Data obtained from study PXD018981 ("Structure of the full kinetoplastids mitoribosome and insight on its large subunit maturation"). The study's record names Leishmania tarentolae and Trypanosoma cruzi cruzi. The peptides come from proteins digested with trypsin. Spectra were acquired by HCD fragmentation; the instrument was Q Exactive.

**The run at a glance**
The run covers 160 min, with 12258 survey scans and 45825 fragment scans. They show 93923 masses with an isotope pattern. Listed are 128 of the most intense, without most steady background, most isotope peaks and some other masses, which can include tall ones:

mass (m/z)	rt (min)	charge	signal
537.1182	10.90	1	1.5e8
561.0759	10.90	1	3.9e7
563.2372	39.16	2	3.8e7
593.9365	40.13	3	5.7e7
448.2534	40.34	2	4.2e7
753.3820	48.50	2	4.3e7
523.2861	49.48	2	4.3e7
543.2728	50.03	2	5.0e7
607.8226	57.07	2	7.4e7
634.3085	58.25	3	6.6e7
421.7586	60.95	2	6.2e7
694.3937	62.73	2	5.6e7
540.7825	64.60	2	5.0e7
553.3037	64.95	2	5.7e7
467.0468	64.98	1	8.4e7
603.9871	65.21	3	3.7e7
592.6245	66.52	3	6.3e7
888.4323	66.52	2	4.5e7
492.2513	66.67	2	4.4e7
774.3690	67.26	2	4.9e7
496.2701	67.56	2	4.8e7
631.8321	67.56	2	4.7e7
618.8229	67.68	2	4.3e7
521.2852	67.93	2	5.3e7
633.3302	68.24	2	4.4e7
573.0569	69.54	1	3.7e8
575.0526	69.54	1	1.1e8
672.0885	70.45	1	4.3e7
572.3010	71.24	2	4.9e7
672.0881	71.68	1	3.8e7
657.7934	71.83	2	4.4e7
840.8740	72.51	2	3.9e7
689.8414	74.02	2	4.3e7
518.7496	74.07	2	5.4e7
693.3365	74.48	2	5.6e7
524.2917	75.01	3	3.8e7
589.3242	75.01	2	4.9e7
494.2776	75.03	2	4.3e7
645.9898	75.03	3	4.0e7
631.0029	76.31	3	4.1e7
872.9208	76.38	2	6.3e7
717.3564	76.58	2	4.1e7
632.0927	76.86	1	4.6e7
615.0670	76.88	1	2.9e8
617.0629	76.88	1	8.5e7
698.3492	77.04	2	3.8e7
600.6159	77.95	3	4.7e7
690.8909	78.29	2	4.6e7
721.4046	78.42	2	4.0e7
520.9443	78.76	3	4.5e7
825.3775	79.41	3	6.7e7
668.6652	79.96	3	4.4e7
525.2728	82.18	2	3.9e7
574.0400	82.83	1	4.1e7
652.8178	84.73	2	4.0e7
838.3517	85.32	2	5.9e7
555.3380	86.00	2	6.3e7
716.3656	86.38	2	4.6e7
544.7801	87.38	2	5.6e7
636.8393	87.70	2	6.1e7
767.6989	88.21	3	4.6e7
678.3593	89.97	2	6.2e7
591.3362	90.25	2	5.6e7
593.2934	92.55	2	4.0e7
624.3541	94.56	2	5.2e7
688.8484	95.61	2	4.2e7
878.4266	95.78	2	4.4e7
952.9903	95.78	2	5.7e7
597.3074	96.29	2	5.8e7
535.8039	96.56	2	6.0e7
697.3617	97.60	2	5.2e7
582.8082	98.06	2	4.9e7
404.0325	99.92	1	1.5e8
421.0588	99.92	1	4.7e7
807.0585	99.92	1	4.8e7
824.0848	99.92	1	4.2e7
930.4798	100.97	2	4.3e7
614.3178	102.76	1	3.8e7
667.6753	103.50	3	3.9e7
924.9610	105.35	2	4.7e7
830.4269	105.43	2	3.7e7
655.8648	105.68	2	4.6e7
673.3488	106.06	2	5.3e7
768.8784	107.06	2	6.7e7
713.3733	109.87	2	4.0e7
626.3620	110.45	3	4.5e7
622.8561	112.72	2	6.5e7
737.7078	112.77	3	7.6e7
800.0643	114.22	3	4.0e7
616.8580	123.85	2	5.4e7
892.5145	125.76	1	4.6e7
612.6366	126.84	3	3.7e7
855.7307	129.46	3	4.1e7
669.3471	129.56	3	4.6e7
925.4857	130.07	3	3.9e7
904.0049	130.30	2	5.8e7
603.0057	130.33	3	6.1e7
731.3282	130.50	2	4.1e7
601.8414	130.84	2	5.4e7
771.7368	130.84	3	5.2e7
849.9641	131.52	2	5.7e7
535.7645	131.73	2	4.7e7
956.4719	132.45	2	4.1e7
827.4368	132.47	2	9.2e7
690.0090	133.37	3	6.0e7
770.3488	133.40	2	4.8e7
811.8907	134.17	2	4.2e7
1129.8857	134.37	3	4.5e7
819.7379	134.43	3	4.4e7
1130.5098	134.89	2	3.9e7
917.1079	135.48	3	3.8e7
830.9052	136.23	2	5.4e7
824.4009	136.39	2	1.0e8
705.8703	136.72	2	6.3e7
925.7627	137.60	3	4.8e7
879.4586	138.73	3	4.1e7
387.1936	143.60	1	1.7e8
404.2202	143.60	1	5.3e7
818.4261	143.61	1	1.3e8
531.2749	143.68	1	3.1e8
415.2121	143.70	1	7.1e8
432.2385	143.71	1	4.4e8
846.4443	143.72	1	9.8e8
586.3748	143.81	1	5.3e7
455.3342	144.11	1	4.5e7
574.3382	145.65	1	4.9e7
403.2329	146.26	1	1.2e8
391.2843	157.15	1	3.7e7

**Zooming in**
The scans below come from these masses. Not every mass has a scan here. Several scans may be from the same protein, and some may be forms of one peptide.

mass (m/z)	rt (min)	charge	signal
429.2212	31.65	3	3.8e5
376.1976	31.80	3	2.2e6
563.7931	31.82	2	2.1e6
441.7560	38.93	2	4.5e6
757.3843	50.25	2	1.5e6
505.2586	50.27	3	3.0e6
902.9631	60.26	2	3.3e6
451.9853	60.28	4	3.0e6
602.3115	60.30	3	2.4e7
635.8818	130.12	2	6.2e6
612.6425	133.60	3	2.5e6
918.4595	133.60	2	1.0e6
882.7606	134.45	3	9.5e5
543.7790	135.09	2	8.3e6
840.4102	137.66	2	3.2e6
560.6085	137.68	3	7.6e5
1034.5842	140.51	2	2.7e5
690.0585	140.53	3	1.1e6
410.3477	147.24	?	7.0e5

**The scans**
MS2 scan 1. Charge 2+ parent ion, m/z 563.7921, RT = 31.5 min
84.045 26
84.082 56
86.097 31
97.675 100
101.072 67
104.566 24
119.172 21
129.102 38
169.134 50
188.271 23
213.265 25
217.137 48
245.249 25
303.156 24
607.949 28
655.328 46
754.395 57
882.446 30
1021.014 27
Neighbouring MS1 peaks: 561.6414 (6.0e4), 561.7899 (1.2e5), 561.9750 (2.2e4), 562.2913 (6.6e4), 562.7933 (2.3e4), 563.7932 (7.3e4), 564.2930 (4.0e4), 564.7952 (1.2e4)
Peak annotations: y6 = 655.328, y7 +V = 754.395, y8 +Q = 882.446, a2 = 217.137, Imm-Q-NH3 = 84.045, Imm-L/I = 86.097, Imm-Q = 101.072
Proposed sequence: LMQVSAQHGR (90%)
Source protein: Uncharacterized protein (LtaPh_2822600, A0A640KM97)

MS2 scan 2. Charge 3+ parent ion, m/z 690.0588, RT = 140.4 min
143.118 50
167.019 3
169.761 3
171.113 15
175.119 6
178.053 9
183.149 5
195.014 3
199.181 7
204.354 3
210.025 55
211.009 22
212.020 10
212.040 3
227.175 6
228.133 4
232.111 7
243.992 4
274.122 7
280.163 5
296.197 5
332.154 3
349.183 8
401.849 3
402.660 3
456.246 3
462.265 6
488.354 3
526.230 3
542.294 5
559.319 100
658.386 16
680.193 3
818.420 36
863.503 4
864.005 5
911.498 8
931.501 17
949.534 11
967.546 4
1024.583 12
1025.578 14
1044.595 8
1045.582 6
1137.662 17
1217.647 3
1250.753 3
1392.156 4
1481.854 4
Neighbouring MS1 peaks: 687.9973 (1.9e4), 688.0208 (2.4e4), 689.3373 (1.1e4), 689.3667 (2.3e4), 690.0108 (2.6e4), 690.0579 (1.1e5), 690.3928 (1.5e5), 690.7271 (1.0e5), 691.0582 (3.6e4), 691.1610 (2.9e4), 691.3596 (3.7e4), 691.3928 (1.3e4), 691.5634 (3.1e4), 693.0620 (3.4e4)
Peak annotations: y1 +R = 175.119, y3 +SS = 349.183, y4 +L = 462.265, y5 +P = 559.319, y5 2+ = 280.163, y6 +V = 658.386, y7 +C(cam) = 818.420, y8 +L = 931.501, y9 +L = 1044.595, y15 2+ = 863.503, y17 2+ +GD = 949.534, b2 +GL = 171.113, b3 +G = 228.133, b9 = 911.498, b9 2+ = 456.246, b10 +L = 1024.583, b11 +L = 1137.662, b12 +L = 1250.753, y3-NH3 = 332.154, y5-NH3 = 542.294, a2 = 143.118, int LL-CO = 199.181, int LL = 227.175, int LC(cam) = 274.122, y15 2+ M+1 = 864.005, b10 M+1 = 1025.578
Proposed sequence: GLGDALDRLLLLC(cam)VPLSSR (99%)
Source protein: Uncharacterized protein (LtaPh_2822600, A0A640KM97)

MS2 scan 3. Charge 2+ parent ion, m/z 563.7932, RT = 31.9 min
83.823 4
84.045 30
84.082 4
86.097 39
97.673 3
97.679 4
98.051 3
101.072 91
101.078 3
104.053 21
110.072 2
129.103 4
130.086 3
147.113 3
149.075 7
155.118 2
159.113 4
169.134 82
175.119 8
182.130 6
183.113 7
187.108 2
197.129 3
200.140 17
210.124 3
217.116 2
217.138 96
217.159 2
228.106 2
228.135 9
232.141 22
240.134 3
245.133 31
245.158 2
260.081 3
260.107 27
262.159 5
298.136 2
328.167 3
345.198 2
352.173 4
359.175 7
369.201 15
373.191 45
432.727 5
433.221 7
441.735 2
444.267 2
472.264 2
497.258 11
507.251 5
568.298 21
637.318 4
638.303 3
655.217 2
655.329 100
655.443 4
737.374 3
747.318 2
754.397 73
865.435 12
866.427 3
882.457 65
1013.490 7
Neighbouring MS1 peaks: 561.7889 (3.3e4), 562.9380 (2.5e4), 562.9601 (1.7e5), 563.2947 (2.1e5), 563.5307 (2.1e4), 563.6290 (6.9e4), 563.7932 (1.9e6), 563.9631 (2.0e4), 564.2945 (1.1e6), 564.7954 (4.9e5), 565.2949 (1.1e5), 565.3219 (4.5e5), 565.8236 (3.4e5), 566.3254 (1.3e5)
Same precursor as scan 1 and at about the same time. Recurring here: scan 1's y6, y7 and y8.
Peak annotations: y1 +R = 175.119, y2 +G = 232.141, y3 +H = 369.201, y4 +Q = 497.258, y5 +A = 568.298, y6 +S = 655.329, y6 2+ = 328.167, y7 +V = 754.397, y8 +Q = 882.457, y8 2+ = 441.735, y9 +M = 1013.490, y9 2+ = 507.251, b2 +LM = 245.133, b3 +Q = 373.191, b4 +V = 472.264, y3-NH3 = 352.173, y6-H2O = 637.318, y6-NH3 = 638.303, y7-NH3 = 737.374, y8-NH3 = 865.435, y8-H2O 2+ = 432.727, y8-NH3 2+ = 433.221, a2 = 217.138, a3 = 345.198, a4 = 444.267, int VS-CO = 159.113, int VS = 187.108, int QV-CO = 200.140, int QV = 228.135, int MQ = 260.107, int MQV = 359.175, Imm-Q-NH3 = 84.045, Imm-L/I = 86.097, Imm-Q = 101.072, Imm-M = 104.053, Imm-H = 110.072
Proposed sequence: LMQVSAQHGR (99%)
Source protein: Uncharacterized protein (LtaPh_2822600, A0A640KM97)

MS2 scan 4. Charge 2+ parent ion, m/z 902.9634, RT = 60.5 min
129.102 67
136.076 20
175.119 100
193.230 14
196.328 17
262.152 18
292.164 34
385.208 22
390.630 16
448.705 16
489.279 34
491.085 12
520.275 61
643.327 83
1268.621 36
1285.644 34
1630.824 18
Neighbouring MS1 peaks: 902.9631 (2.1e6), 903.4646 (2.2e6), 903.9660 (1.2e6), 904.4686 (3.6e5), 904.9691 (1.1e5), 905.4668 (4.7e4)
Peak annotations: y1 +R = 175.119, y2 +S = 262.152, y4 +NI = 489.279, y11 = 1285.644, y11 2+ = 643.327, b2 +YK = 292.164, b4 +LD = 520.275, b14 = 1630.824, y11-NH3 = 1268.621, Imm-Y = 136.076
Proposed sequence: YKLDPSTPREENISR (90%)
Source protein: Uncharacterized protein (LtaPh_2822600, A0A640KM97)

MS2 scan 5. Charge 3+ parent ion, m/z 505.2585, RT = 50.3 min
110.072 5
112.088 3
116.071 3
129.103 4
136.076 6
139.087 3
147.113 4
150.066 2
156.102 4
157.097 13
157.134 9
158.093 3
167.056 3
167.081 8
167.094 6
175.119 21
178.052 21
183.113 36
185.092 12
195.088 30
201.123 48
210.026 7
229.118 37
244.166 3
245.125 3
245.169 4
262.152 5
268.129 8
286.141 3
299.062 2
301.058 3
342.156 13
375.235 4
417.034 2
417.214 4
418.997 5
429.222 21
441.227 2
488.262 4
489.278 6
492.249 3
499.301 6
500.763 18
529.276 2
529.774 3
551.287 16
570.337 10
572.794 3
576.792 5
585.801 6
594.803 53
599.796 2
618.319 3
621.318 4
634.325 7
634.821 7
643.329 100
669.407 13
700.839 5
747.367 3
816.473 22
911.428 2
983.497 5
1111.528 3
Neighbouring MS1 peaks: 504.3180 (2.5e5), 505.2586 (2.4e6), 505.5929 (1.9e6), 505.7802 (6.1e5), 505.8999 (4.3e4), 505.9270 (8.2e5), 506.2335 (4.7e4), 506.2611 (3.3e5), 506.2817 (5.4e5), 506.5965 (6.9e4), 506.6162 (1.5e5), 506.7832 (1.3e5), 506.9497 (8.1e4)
Relative to scan 4, the neutral mass is about 291.16 Da lighter. Shared peaks include scan 4's y1, y2, y4 and y11 2+. Moved by the same mass: scan 4's b4 to 229.118 (b2 here).
Peak annotations: y1 +R = 175.119, y2 +S = 262.152, y3 +I = 375.235, y4 +N = 489.278, y5 +E = 618.319, y6 +E = 747.367, y8 2+ +PR = 500.763, y9 2+ +T = 551.287, y10 2+ +S = 594.803, y11 2+ +P = 643.329, y11 3+ = 429.222, y12 2+ +D = 700.839, b2 +LD = 229.118, y1-NH3 = 158.093, y2-NH3 = 245.125, y8-NH3 = 983.497, y8-NH3 2+ = 492.249, y10-H2O 2+ = 585.801, y11-H2O 2+ = 634.325, y11-NH3 2+ = 634.821, a2 = 201.123, int PS-CO = 157.097, int PS-H2O = 167.081, int PS = 185.092, int PST-H2O = 268.129, int PST = 286.141, Imm-R-NH3 = 112.088
Proposed sequence: LDPSTPREENISR (99%)
Source protein: Uncharacterized protein (LtaPh_2822600, A0A640KM97)

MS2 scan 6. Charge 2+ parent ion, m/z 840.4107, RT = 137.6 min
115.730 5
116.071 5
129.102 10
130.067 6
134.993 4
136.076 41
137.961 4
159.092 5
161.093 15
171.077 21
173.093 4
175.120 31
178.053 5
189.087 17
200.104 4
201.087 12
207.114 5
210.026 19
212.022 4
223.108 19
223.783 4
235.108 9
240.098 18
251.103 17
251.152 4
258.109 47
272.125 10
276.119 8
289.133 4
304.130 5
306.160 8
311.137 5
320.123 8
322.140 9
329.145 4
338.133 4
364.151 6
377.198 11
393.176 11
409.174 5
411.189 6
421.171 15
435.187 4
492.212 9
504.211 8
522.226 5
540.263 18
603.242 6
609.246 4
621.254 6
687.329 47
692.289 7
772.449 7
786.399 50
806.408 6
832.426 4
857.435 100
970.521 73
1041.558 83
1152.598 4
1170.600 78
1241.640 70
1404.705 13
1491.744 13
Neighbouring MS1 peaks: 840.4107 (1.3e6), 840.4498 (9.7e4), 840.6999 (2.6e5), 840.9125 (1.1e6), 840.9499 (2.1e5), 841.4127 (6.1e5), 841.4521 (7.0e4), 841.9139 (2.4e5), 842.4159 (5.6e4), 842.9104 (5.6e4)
Peak annotations: y1 +R = 175.120, y2 +M = 306.160, y3 +A = 377.198, y4 +Y = 540.263, y5 +F = 687.329, y6 +V = 786.399, y7 +A = 857.435, y8 +L = 970.521, y9 +A = 1041.558, y10 +E = 1170.600, y11 +A = 1241.640, y12 +Y = 1404.705, y13 +S = 1491.744, b2 +TS = 189.087, b3 +S = 276.119, y2-NH3 = 289.133, y10-H2O = 1152.598, b2-H2O = 171.077, b3-H2O = 258.109, b4-H2O = 421.171, b5-H2O = 492.212, b6-H2O = 621.254, b7-H2O = 692.289, a2 = 161.093, int AE-CO = 173.093, int AE = 201.087, int YA-CO = 207.114, int SY-CO = 223.108, int YA = 235.108, int SY = 251.103, int AEA = 272.125, int SYA-H2O = 304.130, int FY = 311.137, int SSY-H2O = 320.123, int SYA = 322.140, int SSY = 338.133, int YAE = 364.151, int SSYA = 409.174, int YAEA = 435.187, Imm-Y = 136.076
Proposed sequence: TSSYAEALAVFYAMR (99%)
Source protein: Uncharacterized protein (LtaPh_2822600, A0A640KM97)

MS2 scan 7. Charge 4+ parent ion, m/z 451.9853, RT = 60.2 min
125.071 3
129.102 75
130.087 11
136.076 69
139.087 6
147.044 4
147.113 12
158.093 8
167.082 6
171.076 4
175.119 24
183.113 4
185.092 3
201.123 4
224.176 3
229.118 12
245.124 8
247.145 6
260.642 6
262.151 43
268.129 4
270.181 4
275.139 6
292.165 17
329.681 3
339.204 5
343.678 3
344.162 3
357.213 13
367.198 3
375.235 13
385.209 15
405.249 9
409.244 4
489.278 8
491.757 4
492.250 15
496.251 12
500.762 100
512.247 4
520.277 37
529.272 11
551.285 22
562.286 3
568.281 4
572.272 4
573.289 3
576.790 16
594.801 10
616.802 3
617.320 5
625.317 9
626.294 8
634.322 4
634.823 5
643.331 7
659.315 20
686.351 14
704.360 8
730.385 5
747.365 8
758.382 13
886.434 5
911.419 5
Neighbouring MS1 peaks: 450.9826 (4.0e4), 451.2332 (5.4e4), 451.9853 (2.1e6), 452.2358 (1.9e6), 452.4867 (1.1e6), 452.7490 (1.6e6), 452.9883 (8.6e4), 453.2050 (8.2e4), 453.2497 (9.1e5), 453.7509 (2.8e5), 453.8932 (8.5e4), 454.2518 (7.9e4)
Same neutral mass as scan 4, in a different charge state and at about the same time. Shared peaks include scan 4's b2, b4, y1, y2, y4 and y11 2+.
Peak annotations: y1 +R = 175.119, y2 +S = 262.151, y3 +I = 375.235, y4 +N = 489.278, y6 +EE = 747.365, y8 2+ +PR = 500.762, y9 2+ +T = 551.285, y10 2+ +S = 594.801, y11 2+ +P = 643.331, b2 +YK = 292.165, b3 +L = 405.249, b4 +D = 520.277, b4 2+ = 260.642, b6 +PS = 704.360, y1-NH3 = 158.093, y2-NH3 = 245.124, y7-NH3 = 886.434, y8-H2O 2+ = 491.757, y8-NH3 2+ = 492.250, y11-H2O 2+ = 634.322, b2-NH3 = 275.139, b6-H2O = 686.351, b6-H2O 2+ = 343.678, int PS-H2O = 167.082, int IS-H2O = 183.113, int PS = 185.092, int IS = 201.123, int LD = 229.118, int KLD = 357.213, int PREE = 512.247, int PREEN = 626.294, Imm-Y = 136.076, y11-H2O 2+ M+1 = 634.823
Proposed sequence: YKLDPSTPREENISR (98%)
Source protein: Uncharacterized protein (LtaPh_2822600, A0A640KM97)

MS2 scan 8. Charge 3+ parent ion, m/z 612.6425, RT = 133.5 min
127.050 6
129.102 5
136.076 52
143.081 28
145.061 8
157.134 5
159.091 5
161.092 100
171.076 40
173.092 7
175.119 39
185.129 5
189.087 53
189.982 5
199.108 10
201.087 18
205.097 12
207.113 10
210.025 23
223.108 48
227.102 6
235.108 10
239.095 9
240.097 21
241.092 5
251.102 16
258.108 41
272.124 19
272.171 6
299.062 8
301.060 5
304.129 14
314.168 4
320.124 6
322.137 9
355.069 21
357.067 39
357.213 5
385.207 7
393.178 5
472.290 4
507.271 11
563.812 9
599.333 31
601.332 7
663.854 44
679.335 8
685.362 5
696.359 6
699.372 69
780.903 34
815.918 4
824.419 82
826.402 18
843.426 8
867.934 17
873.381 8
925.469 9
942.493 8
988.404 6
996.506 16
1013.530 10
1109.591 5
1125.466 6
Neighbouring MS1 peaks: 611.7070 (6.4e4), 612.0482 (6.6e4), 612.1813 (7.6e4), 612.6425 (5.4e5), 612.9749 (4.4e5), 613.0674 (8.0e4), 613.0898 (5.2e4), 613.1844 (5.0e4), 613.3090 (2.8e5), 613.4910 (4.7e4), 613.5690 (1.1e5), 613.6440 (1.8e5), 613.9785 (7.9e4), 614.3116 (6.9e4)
Against scan 6, the neutral mass is about 156.10 Da heavier. Recurring here: scan 6's b2 and y1. Shifted by that mass: scan 6's y4 to 696.359 (y5 here), y5 to 843.426 (y6 here), y6 to 942.493 (y7 here), y7 to 1013.530 (y8 here).
Peak annotations: y1 +R = 175.119, y5 = 696.359, y6 +F = 843.426, y7 +V = 942.493, y8 +A = 1013.530, y8 2+ = 507.271, y9 2+ +L = 563.812, y10 2+ +A = 599.333, y11 2+ +E = 663.854, y12 2+ +A = 699.372, y13 2+ +Y = 780.903, y14 2+ +S = 824.419, y15 2+ +S = 867.934, b2 +TS = 189.087, y5-NH3 = 679.335, y6-NH3 = 826.402, y7-NH3 = 925.469, y8-NH3 = 996.506, y9-NH3 = 1109.591, b2-H2O = 171.076, b3-H2O = 258.108, a2 = 161.092, int AL-CO = 157.134, int AE-CO = 173.092, int AL = 185.129, int AE = 201.087, int YA-CO = 207.113, int SY-CO = 223.108, int YA = 235.108, int SY = 251.102, int AEA = 272.124, int SYA-H2O = 304.129, int EAL = 314.168, int SYA = 322.137, int AEAL = 385.207, Imm-Y = 136.076
Proposed sequence: TSSYAEALAVFYAMRR (99%)
Source protein: Uncharacterized protein (LtaPh_2822600, A0A640KM97)

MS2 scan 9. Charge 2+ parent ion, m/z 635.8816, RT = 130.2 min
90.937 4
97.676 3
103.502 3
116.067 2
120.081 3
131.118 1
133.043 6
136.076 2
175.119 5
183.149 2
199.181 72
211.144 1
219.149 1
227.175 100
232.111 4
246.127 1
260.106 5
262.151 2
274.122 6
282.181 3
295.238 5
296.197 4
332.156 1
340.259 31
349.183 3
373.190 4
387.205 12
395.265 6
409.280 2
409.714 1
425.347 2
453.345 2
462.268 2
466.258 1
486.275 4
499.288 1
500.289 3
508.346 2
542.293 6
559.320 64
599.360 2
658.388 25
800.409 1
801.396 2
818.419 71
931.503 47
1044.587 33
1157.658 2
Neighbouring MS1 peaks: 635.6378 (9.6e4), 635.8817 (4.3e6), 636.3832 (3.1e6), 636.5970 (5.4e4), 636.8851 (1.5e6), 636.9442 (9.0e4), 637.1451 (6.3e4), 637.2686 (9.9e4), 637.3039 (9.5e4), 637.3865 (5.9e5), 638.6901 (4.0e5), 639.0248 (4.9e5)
Compared with scan 2, the neutral mass is about 797.41 Da lighter. The peaks in common include that scan's y1, y3, y4, y5, y6, y7, y8 and y9. Moved by the same mass: that scan's b10 to 227.175 (b2 here), b11 to 340.259 (b3 here), b12 to 453.345 (b4 here).
Peak annotations: y1 +R = 175.119, y2 +S = 262.151, y3 +S = 349.183, y4 +L = 462.268, y5 +P = 559.320, y6 +V = 658.388, y7 +C(cam) = 818.419, y7 2+ = 409.714, y8 +L = 931.503, y8 2+ = 466.258, y9 +L = 1044.587, b2 +LL = 227.175, b3 +L = 340.259, b4 +L = 453.345, y3-NH3 = 332.156, y5-NH3 = 542.293, y7-H2O = 800.409, y7-NH3 = 801.396, a2 = 199.181, a4 = 425.347, int PL-CO = 183.149, int PL = 211.144, int C(cam)V-CO = 232.111, int LC(cam)-CO = 246.127, int C(cam)V = 260.106, int LC(cam) = 274.122, int LC(cam)V = 373.190, int LLC(cam) = 387.205, int LLC(cam)V = 486.275, int LLLC(cam) = 500.289, Imm-C(cam) = 133.043
Proposed sequence: LLLLC(cam)VPLSSR (99%)
Source protein: Uncharacterized protein (LtaPh_2822600, A0A640KM97)

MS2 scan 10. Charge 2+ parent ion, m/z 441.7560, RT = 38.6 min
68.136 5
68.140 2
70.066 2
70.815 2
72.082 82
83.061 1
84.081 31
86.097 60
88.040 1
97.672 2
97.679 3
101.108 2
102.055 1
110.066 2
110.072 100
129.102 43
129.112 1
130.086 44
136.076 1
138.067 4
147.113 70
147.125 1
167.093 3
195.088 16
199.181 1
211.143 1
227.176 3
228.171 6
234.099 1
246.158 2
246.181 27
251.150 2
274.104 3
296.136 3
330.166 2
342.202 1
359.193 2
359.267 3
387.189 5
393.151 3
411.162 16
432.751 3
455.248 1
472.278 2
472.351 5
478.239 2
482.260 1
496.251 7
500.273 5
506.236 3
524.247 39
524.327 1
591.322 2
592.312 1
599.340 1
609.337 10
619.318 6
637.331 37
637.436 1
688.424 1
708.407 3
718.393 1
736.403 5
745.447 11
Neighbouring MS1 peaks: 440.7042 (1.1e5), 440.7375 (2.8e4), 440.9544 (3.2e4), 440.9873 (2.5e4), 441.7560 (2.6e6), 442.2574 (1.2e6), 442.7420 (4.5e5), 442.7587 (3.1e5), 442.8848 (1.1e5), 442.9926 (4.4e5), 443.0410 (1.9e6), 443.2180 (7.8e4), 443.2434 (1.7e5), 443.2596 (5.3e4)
Peak annotations: y1 +K = 147.113, y2 +V = 246.181, y3 +L = 359.267, y4 +L = 472.351, y6 +TD = 688.424, y7 +G = 745.447, b2 +HG = 195.088, b3 +T = 296.136, b4 +D = 411.162, b5 +L = 524.247, b6 +L = 637.331, b7 +V = 736.403, y1-H2O = 129.102, y1-NH3 = 130.086, y2-H2O = 228.171, b4-H2O = 393.151, b5-H2O = 506.236, b6-H2O = 619.318, b7-H2O = 718.393, a2 = 167.093, a5 = 496.251, a6 = 609.337, a7 = 708.407, prec-H2O 2+ = 432.751, int LL-CO = 199.181, int LL = 227.176, int GTD = 274.104, int TDL = 330.166, int DLL = 342.202, int GTDL = 387.189, Imm-V = 72.082, Imm-K-NH3 = 84.081, Imm-L/I = 86.097, Imm-D = 88.040, Imm-K = 101.108, Imm-H = 110.072
Proposed sequence: HGTDLLVK (99%)
Source protein: Uncharacterized protein (LtaPh_2822600, A0A640KM97)

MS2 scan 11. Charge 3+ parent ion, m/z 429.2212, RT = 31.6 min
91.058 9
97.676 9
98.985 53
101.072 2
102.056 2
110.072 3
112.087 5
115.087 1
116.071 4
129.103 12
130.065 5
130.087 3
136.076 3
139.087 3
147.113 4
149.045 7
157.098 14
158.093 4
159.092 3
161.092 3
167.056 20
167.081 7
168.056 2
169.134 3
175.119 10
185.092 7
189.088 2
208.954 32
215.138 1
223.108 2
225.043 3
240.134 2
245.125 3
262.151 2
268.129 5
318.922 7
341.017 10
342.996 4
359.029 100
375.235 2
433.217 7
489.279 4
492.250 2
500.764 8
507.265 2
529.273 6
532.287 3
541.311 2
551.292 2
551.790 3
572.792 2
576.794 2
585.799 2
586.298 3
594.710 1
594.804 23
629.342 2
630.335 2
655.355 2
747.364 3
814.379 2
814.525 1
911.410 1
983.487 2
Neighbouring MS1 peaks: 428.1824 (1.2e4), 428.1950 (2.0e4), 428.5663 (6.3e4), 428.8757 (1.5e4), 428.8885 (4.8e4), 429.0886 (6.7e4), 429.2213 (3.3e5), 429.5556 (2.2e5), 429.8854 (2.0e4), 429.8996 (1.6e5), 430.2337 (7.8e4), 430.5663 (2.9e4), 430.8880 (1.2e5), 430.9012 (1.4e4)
Against scan 5, this peptide measures about 228.11 Da lighter. Recurring here: that scan's y1, y2, y3, y4, y6, y8 2+, y9 2+ and y10 2+.
Peak annotations: y1 +R = 175.119, y2 +S = 262.151, y3 +I = 375.235, y4 +N = 489.279, y6 +EE = 747.364, y8 2+ +PR = 500.764, y9 2+ +T = 551.292, y10 2+ +S = 594.804, b2 +PS = 185.092, y1-NH3 = 158.093, y2-NH3 = 245.125, y8-NH3 = 983.487, y8-NH3 2+ = 492.250, y10-H2O 2+ = 585.799, b2-H2O = 167.081, b3-H2O = 268.129, a2 = 157.098, Imm-E = 102.056, Imm-R-NH3 = 112.087, y9 2+ M+1 = 551.790
Proposed sequence: PSTPREENISR (99%)
Source protein: Uncharacterized protein (LtaPh_2822600, A0A640KM97)

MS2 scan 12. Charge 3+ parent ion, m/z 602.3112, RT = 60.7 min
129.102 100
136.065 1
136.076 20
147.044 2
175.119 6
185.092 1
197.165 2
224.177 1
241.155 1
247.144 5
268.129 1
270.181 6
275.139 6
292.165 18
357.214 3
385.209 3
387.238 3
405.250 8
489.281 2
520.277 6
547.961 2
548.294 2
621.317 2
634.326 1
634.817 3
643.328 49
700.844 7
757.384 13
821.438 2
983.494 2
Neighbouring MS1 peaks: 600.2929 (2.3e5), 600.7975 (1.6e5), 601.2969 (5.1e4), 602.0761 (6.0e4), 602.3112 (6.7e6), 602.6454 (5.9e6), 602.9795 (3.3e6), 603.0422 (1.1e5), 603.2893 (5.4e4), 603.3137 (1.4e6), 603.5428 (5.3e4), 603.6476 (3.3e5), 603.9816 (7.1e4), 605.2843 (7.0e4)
The same neutral mass as scan 7, at another charge. Recurring here: that scan's b2, b3, b4, y1, y4 and y11 2+.
Peak annotations: y1 +R = 175.119, y4 +NIS = 489.281, y11 2+ = 643.328, y12 2+ +D = 700.844, y13 2+ +L = 757.384, y14 2+ +K = 821.438, y14 3+ = 547.961, b2 +YK = 292.165, b3 +L = 405.250, b4 +D = 520.277, y8-NH3 = 983.494, y11-H2O 2+ = 634.326, y11-NH3 2+ = 634.817, b2-NH3 = 275.139, b3-H2O = 387.238, int PS = 185.092, int KLD = 357.214, Imm-Y = 136.076, y14 3+ M+1 = 548.294
Proposed sequence: YKLDPSTPREENISR (90%)
Source protein: Uncharacterized protein (LtaPh_2822600, A0A640KM97)

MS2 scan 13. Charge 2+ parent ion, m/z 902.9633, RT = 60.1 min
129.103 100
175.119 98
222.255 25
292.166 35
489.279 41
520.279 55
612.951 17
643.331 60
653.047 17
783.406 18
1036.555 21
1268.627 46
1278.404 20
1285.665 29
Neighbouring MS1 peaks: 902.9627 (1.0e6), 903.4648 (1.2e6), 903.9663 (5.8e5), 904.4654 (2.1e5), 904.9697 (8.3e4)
Same neutral mass as scan 7, in a different charge state and at about the same time. Shared peaks include scan 7's b2, b4, y1, y4 and y11 2+.
Peak annotations: y1 +R = 175.119, y4 +NIS = 489.279, y11 = 1285.665, y11 2+ = 643.331, b2 +YK = 292.166, b4 +LD = 520.279, y11-NH3 = 1268.627
Proposed sequence: YKLDPSTPREENISR (90%)
Source protein: Uncharacterized protein (LtaPh_2822600, A0A640KM97)

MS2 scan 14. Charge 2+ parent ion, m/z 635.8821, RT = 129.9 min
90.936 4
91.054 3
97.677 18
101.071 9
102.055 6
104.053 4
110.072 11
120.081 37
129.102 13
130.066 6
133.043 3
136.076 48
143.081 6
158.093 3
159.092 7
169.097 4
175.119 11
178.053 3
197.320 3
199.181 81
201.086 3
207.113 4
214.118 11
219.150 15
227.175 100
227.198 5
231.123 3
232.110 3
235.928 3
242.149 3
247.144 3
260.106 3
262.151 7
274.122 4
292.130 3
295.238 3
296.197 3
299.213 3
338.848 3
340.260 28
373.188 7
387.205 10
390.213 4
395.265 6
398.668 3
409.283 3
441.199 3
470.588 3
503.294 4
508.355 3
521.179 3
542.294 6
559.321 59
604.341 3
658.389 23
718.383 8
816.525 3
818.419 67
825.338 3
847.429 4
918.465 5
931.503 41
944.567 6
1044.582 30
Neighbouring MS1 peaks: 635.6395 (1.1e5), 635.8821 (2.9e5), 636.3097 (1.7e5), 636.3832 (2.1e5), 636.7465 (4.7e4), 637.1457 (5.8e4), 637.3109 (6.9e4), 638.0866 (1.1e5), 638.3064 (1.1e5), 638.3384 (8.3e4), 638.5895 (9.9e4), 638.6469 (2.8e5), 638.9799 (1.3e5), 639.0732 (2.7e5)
The same precursor as scan 9 and at about the same time. The peaks in common include that scan's b3, y1, y2, y5, y6, y7, y8 and y9.
Peak annotations: y1 +R = 175.119, y2 +S = 262.151, y5 +PLS = 559.321, y6 +V = 658.389, y7 +C(cam) = 818.419, y8 +L = 931.503, y9 +L = 1044.582, b2 +LL = 227.175, b3 +L = 340.260, y1-NH3 = 158.093, y5-NH3 = 542.294, a2 = 199.181, int C(cam)V-CO = 232.110, int C(cam)V = 260.106, int LC(cam) = 274.122, int LC(cam)V = 373.188, int LLC(cam) = 387.205, Imm-C(cam) = 133.043
Proposed sequence: LLLLC(cam)VPLSSR (99%)
Source protein: Uncharacterized protein (LtaPh_2822600, A0A640KM97)
Probably co-isolated: FVEETFAYAENTLQSR/3 at m/z 635.64, with b2 = 247.144, y3 = 390.213, y4 = 503.294, y5 = 604.341, y6 = 718.383, y7 = 847.429, y8 = 918.465

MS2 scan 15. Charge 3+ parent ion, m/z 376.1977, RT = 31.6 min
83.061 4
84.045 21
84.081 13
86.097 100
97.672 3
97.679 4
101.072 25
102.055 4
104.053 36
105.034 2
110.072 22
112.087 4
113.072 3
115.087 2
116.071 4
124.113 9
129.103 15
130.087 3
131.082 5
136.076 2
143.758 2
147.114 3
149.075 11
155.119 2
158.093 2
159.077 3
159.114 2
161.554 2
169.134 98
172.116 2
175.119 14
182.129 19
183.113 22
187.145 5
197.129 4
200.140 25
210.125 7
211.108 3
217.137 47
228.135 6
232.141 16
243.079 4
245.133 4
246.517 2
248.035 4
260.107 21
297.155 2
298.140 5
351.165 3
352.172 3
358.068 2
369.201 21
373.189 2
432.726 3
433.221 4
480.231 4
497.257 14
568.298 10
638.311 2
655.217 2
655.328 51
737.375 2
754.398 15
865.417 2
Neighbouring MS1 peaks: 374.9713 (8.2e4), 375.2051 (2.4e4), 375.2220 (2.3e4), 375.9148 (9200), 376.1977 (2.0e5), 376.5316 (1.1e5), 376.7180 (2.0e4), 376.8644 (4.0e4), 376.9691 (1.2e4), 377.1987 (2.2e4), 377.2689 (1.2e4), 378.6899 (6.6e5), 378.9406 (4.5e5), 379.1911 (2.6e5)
The same neutral mass as scan 3, in a different charge state and at about the same time. Recurring here: scan 3's b3, y1, y2, y3, y4, y5, y6 and y7.
Peak annotations: y1 +R = 175.119, y2 +G = 232.141, y3 +H = 369.201, y4 +Q = 497.257, y5 +A = 568.298, y6 +S = 655.328, y7 +V = 754.398, b2 +LM = 245.133, b3 +Q = 373.189, y1-NH3 = 158.093, y3-NH3 = 352.172, y4-NH3 = 480.231, y6-NH3 = 638.311, y7-NH3 = 737.375, y8-NH3 = 865.417, y8-H2O 2+ = 432.726, y8-NH3 2+ = 433.221, a2 = 217.137, int SA-CO = 131.082, int SA = 159.077, int QV-CO = 200.140, int QV = 228.135, int MQ = 260.107, Imm-Q-NH3 = 84.045, Imm-L/I = 86.097, Imm-Q = 101.072, Imm-M = 104.053, Imm-H = 110.072, Imm-R-NH3 = 112.087
Proposed sequence: LMQVSAQHGR (99%)
Source protein: Uncharacterized protein (LtaPh_2822600, A0A640KM97)

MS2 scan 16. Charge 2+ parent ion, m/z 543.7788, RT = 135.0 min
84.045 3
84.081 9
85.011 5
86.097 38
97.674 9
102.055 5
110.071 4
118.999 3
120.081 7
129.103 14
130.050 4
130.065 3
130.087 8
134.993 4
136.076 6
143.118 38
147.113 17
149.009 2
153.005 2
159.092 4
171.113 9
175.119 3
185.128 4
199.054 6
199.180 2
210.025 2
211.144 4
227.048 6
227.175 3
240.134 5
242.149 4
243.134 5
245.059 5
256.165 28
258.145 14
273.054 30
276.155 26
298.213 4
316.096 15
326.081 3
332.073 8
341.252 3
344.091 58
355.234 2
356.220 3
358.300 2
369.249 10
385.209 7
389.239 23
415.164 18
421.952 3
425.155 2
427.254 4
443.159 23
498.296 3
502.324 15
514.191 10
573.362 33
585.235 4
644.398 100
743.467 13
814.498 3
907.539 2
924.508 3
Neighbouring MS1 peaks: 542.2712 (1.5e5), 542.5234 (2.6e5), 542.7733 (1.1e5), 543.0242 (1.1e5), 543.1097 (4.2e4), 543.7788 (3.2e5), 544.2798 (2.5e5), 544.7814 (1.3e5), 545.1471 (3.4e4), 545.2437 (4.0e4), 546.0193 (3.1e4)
Peak annotations: y1 +K = 147.113, y2 +E = 276.155, y3 +L = 389.239, y4 +L = 502.324, y5 +A = 573.362, y6 +A = 644.398, y7 +V = 743.467, y8 +A = 814.498, b2 +C(pyrocam)E = 273.054, b3 +A = 344.091, b4 +V = 443.159, b5 +A = 514.191, b6 +A = 585.235, y1-H2O = 129.103, y1-NH3 = 130.087, y2-H2O = 258.145, b3-H2O = 326.081, a2 = 245.059, a3 = 316.096, a4 = 415.164, int AV-CO = 143.118, int AV = 171.113, int AL = 185.128, int LL-CO = 199.180, int LL = 227.175, int AVA = 242.149, int LE = 243.134, int AAL = 256.165, int ALL = 298.213, int VAAL = 355.234, int LLE = 356.220, int AALL = 369.249, int ALLE = 427.254, Imm-E-H2O = 84.045, Imm-K-NH3 = 84.081, Imm-L/I = 86.097, Imm-E = 102.055
Proposed sequence: C(pyrocam)EAVAALLEK (75%)
Source protein: Uncharacterized protein (LtaPh_2822600, A0A640KM97), if the peptide is right

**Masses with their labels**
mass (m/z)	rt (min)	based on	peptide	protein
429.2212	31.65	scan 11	PSTPREENISR	Uncharacterized protein (A0A640KM97)
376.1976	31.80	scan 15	LMQVSAQHGR	Uncharacterized protein (A0A640KM97)
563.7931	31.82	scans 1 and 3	LMQVSAQHGR	Uncharacterized protein (A0A640KM97)
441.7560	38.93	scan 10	HGTDLLVK	Uncharacterized protein (A0A640KM97)
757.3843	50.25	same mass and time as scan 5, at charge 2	LDPSTPREENISR	Uncharacterized protein (A0A640KM97)
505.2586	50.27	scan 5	LDPSTPREENISR	Uncharacterized protein (A0A640KM97)
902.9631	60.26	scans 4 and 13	YKLDPSTPREENISR	Uncharacterized protein (A0A640KM97)
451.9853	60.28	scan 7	YKLDPSTPREENISR	Uncharacterized protein (A0A640KM97)
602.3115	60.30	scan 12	YKLDPSTPREENISR	Uncharacterized protein (A0A640KM97)
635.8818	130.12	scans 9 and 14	LLLLC(cam)VPLSSR	Uncharacterized protein (A0A640KM97)
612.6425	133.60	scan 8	TSSYAEALAVFYAMRR	Uncharacterized protein (A0A640KM97)
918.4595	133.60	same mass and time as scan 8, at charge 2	TSSYAEALAVFYAMRR	Uncharacterized protein (A0A640KM97)
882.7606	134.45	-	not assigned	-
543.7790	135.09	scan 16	C(pyrocam)EAVAALLEK (uncertain)	Uncharacterized protein (A0A640KM97), if the peptide is right
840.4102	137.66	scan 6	TSSYAEALAVFYAMR	Uncharacterized protein (A0A640KM97)
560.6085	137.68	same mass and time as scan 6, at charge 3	TSSYAEALAVFYAMR	Uncharacterized protein (A0A640KM97)
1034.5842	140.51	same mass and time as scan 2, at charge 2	GLGDALDRLLLLC(cam)VPLSSR	Uncharacterized protein (A0A640KM97)
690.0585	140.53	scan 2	GLGDALDRLLLLC(cam)VPLSSR	Uncharacterized protein (A0A640KM97)
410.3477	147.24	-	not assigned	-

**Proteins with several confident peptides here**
- Scans 1, 2, 3, 4, 5, 6, 7, 8, 9, 10, 11, 12, 13, 14 and 15: 9 peptides of Uncharacterized protein (LtaPh_2822600, A0A640KM97). These scans cover residues 144-195 and 209-224 of its 330 residues. Scan 16 may belong here too.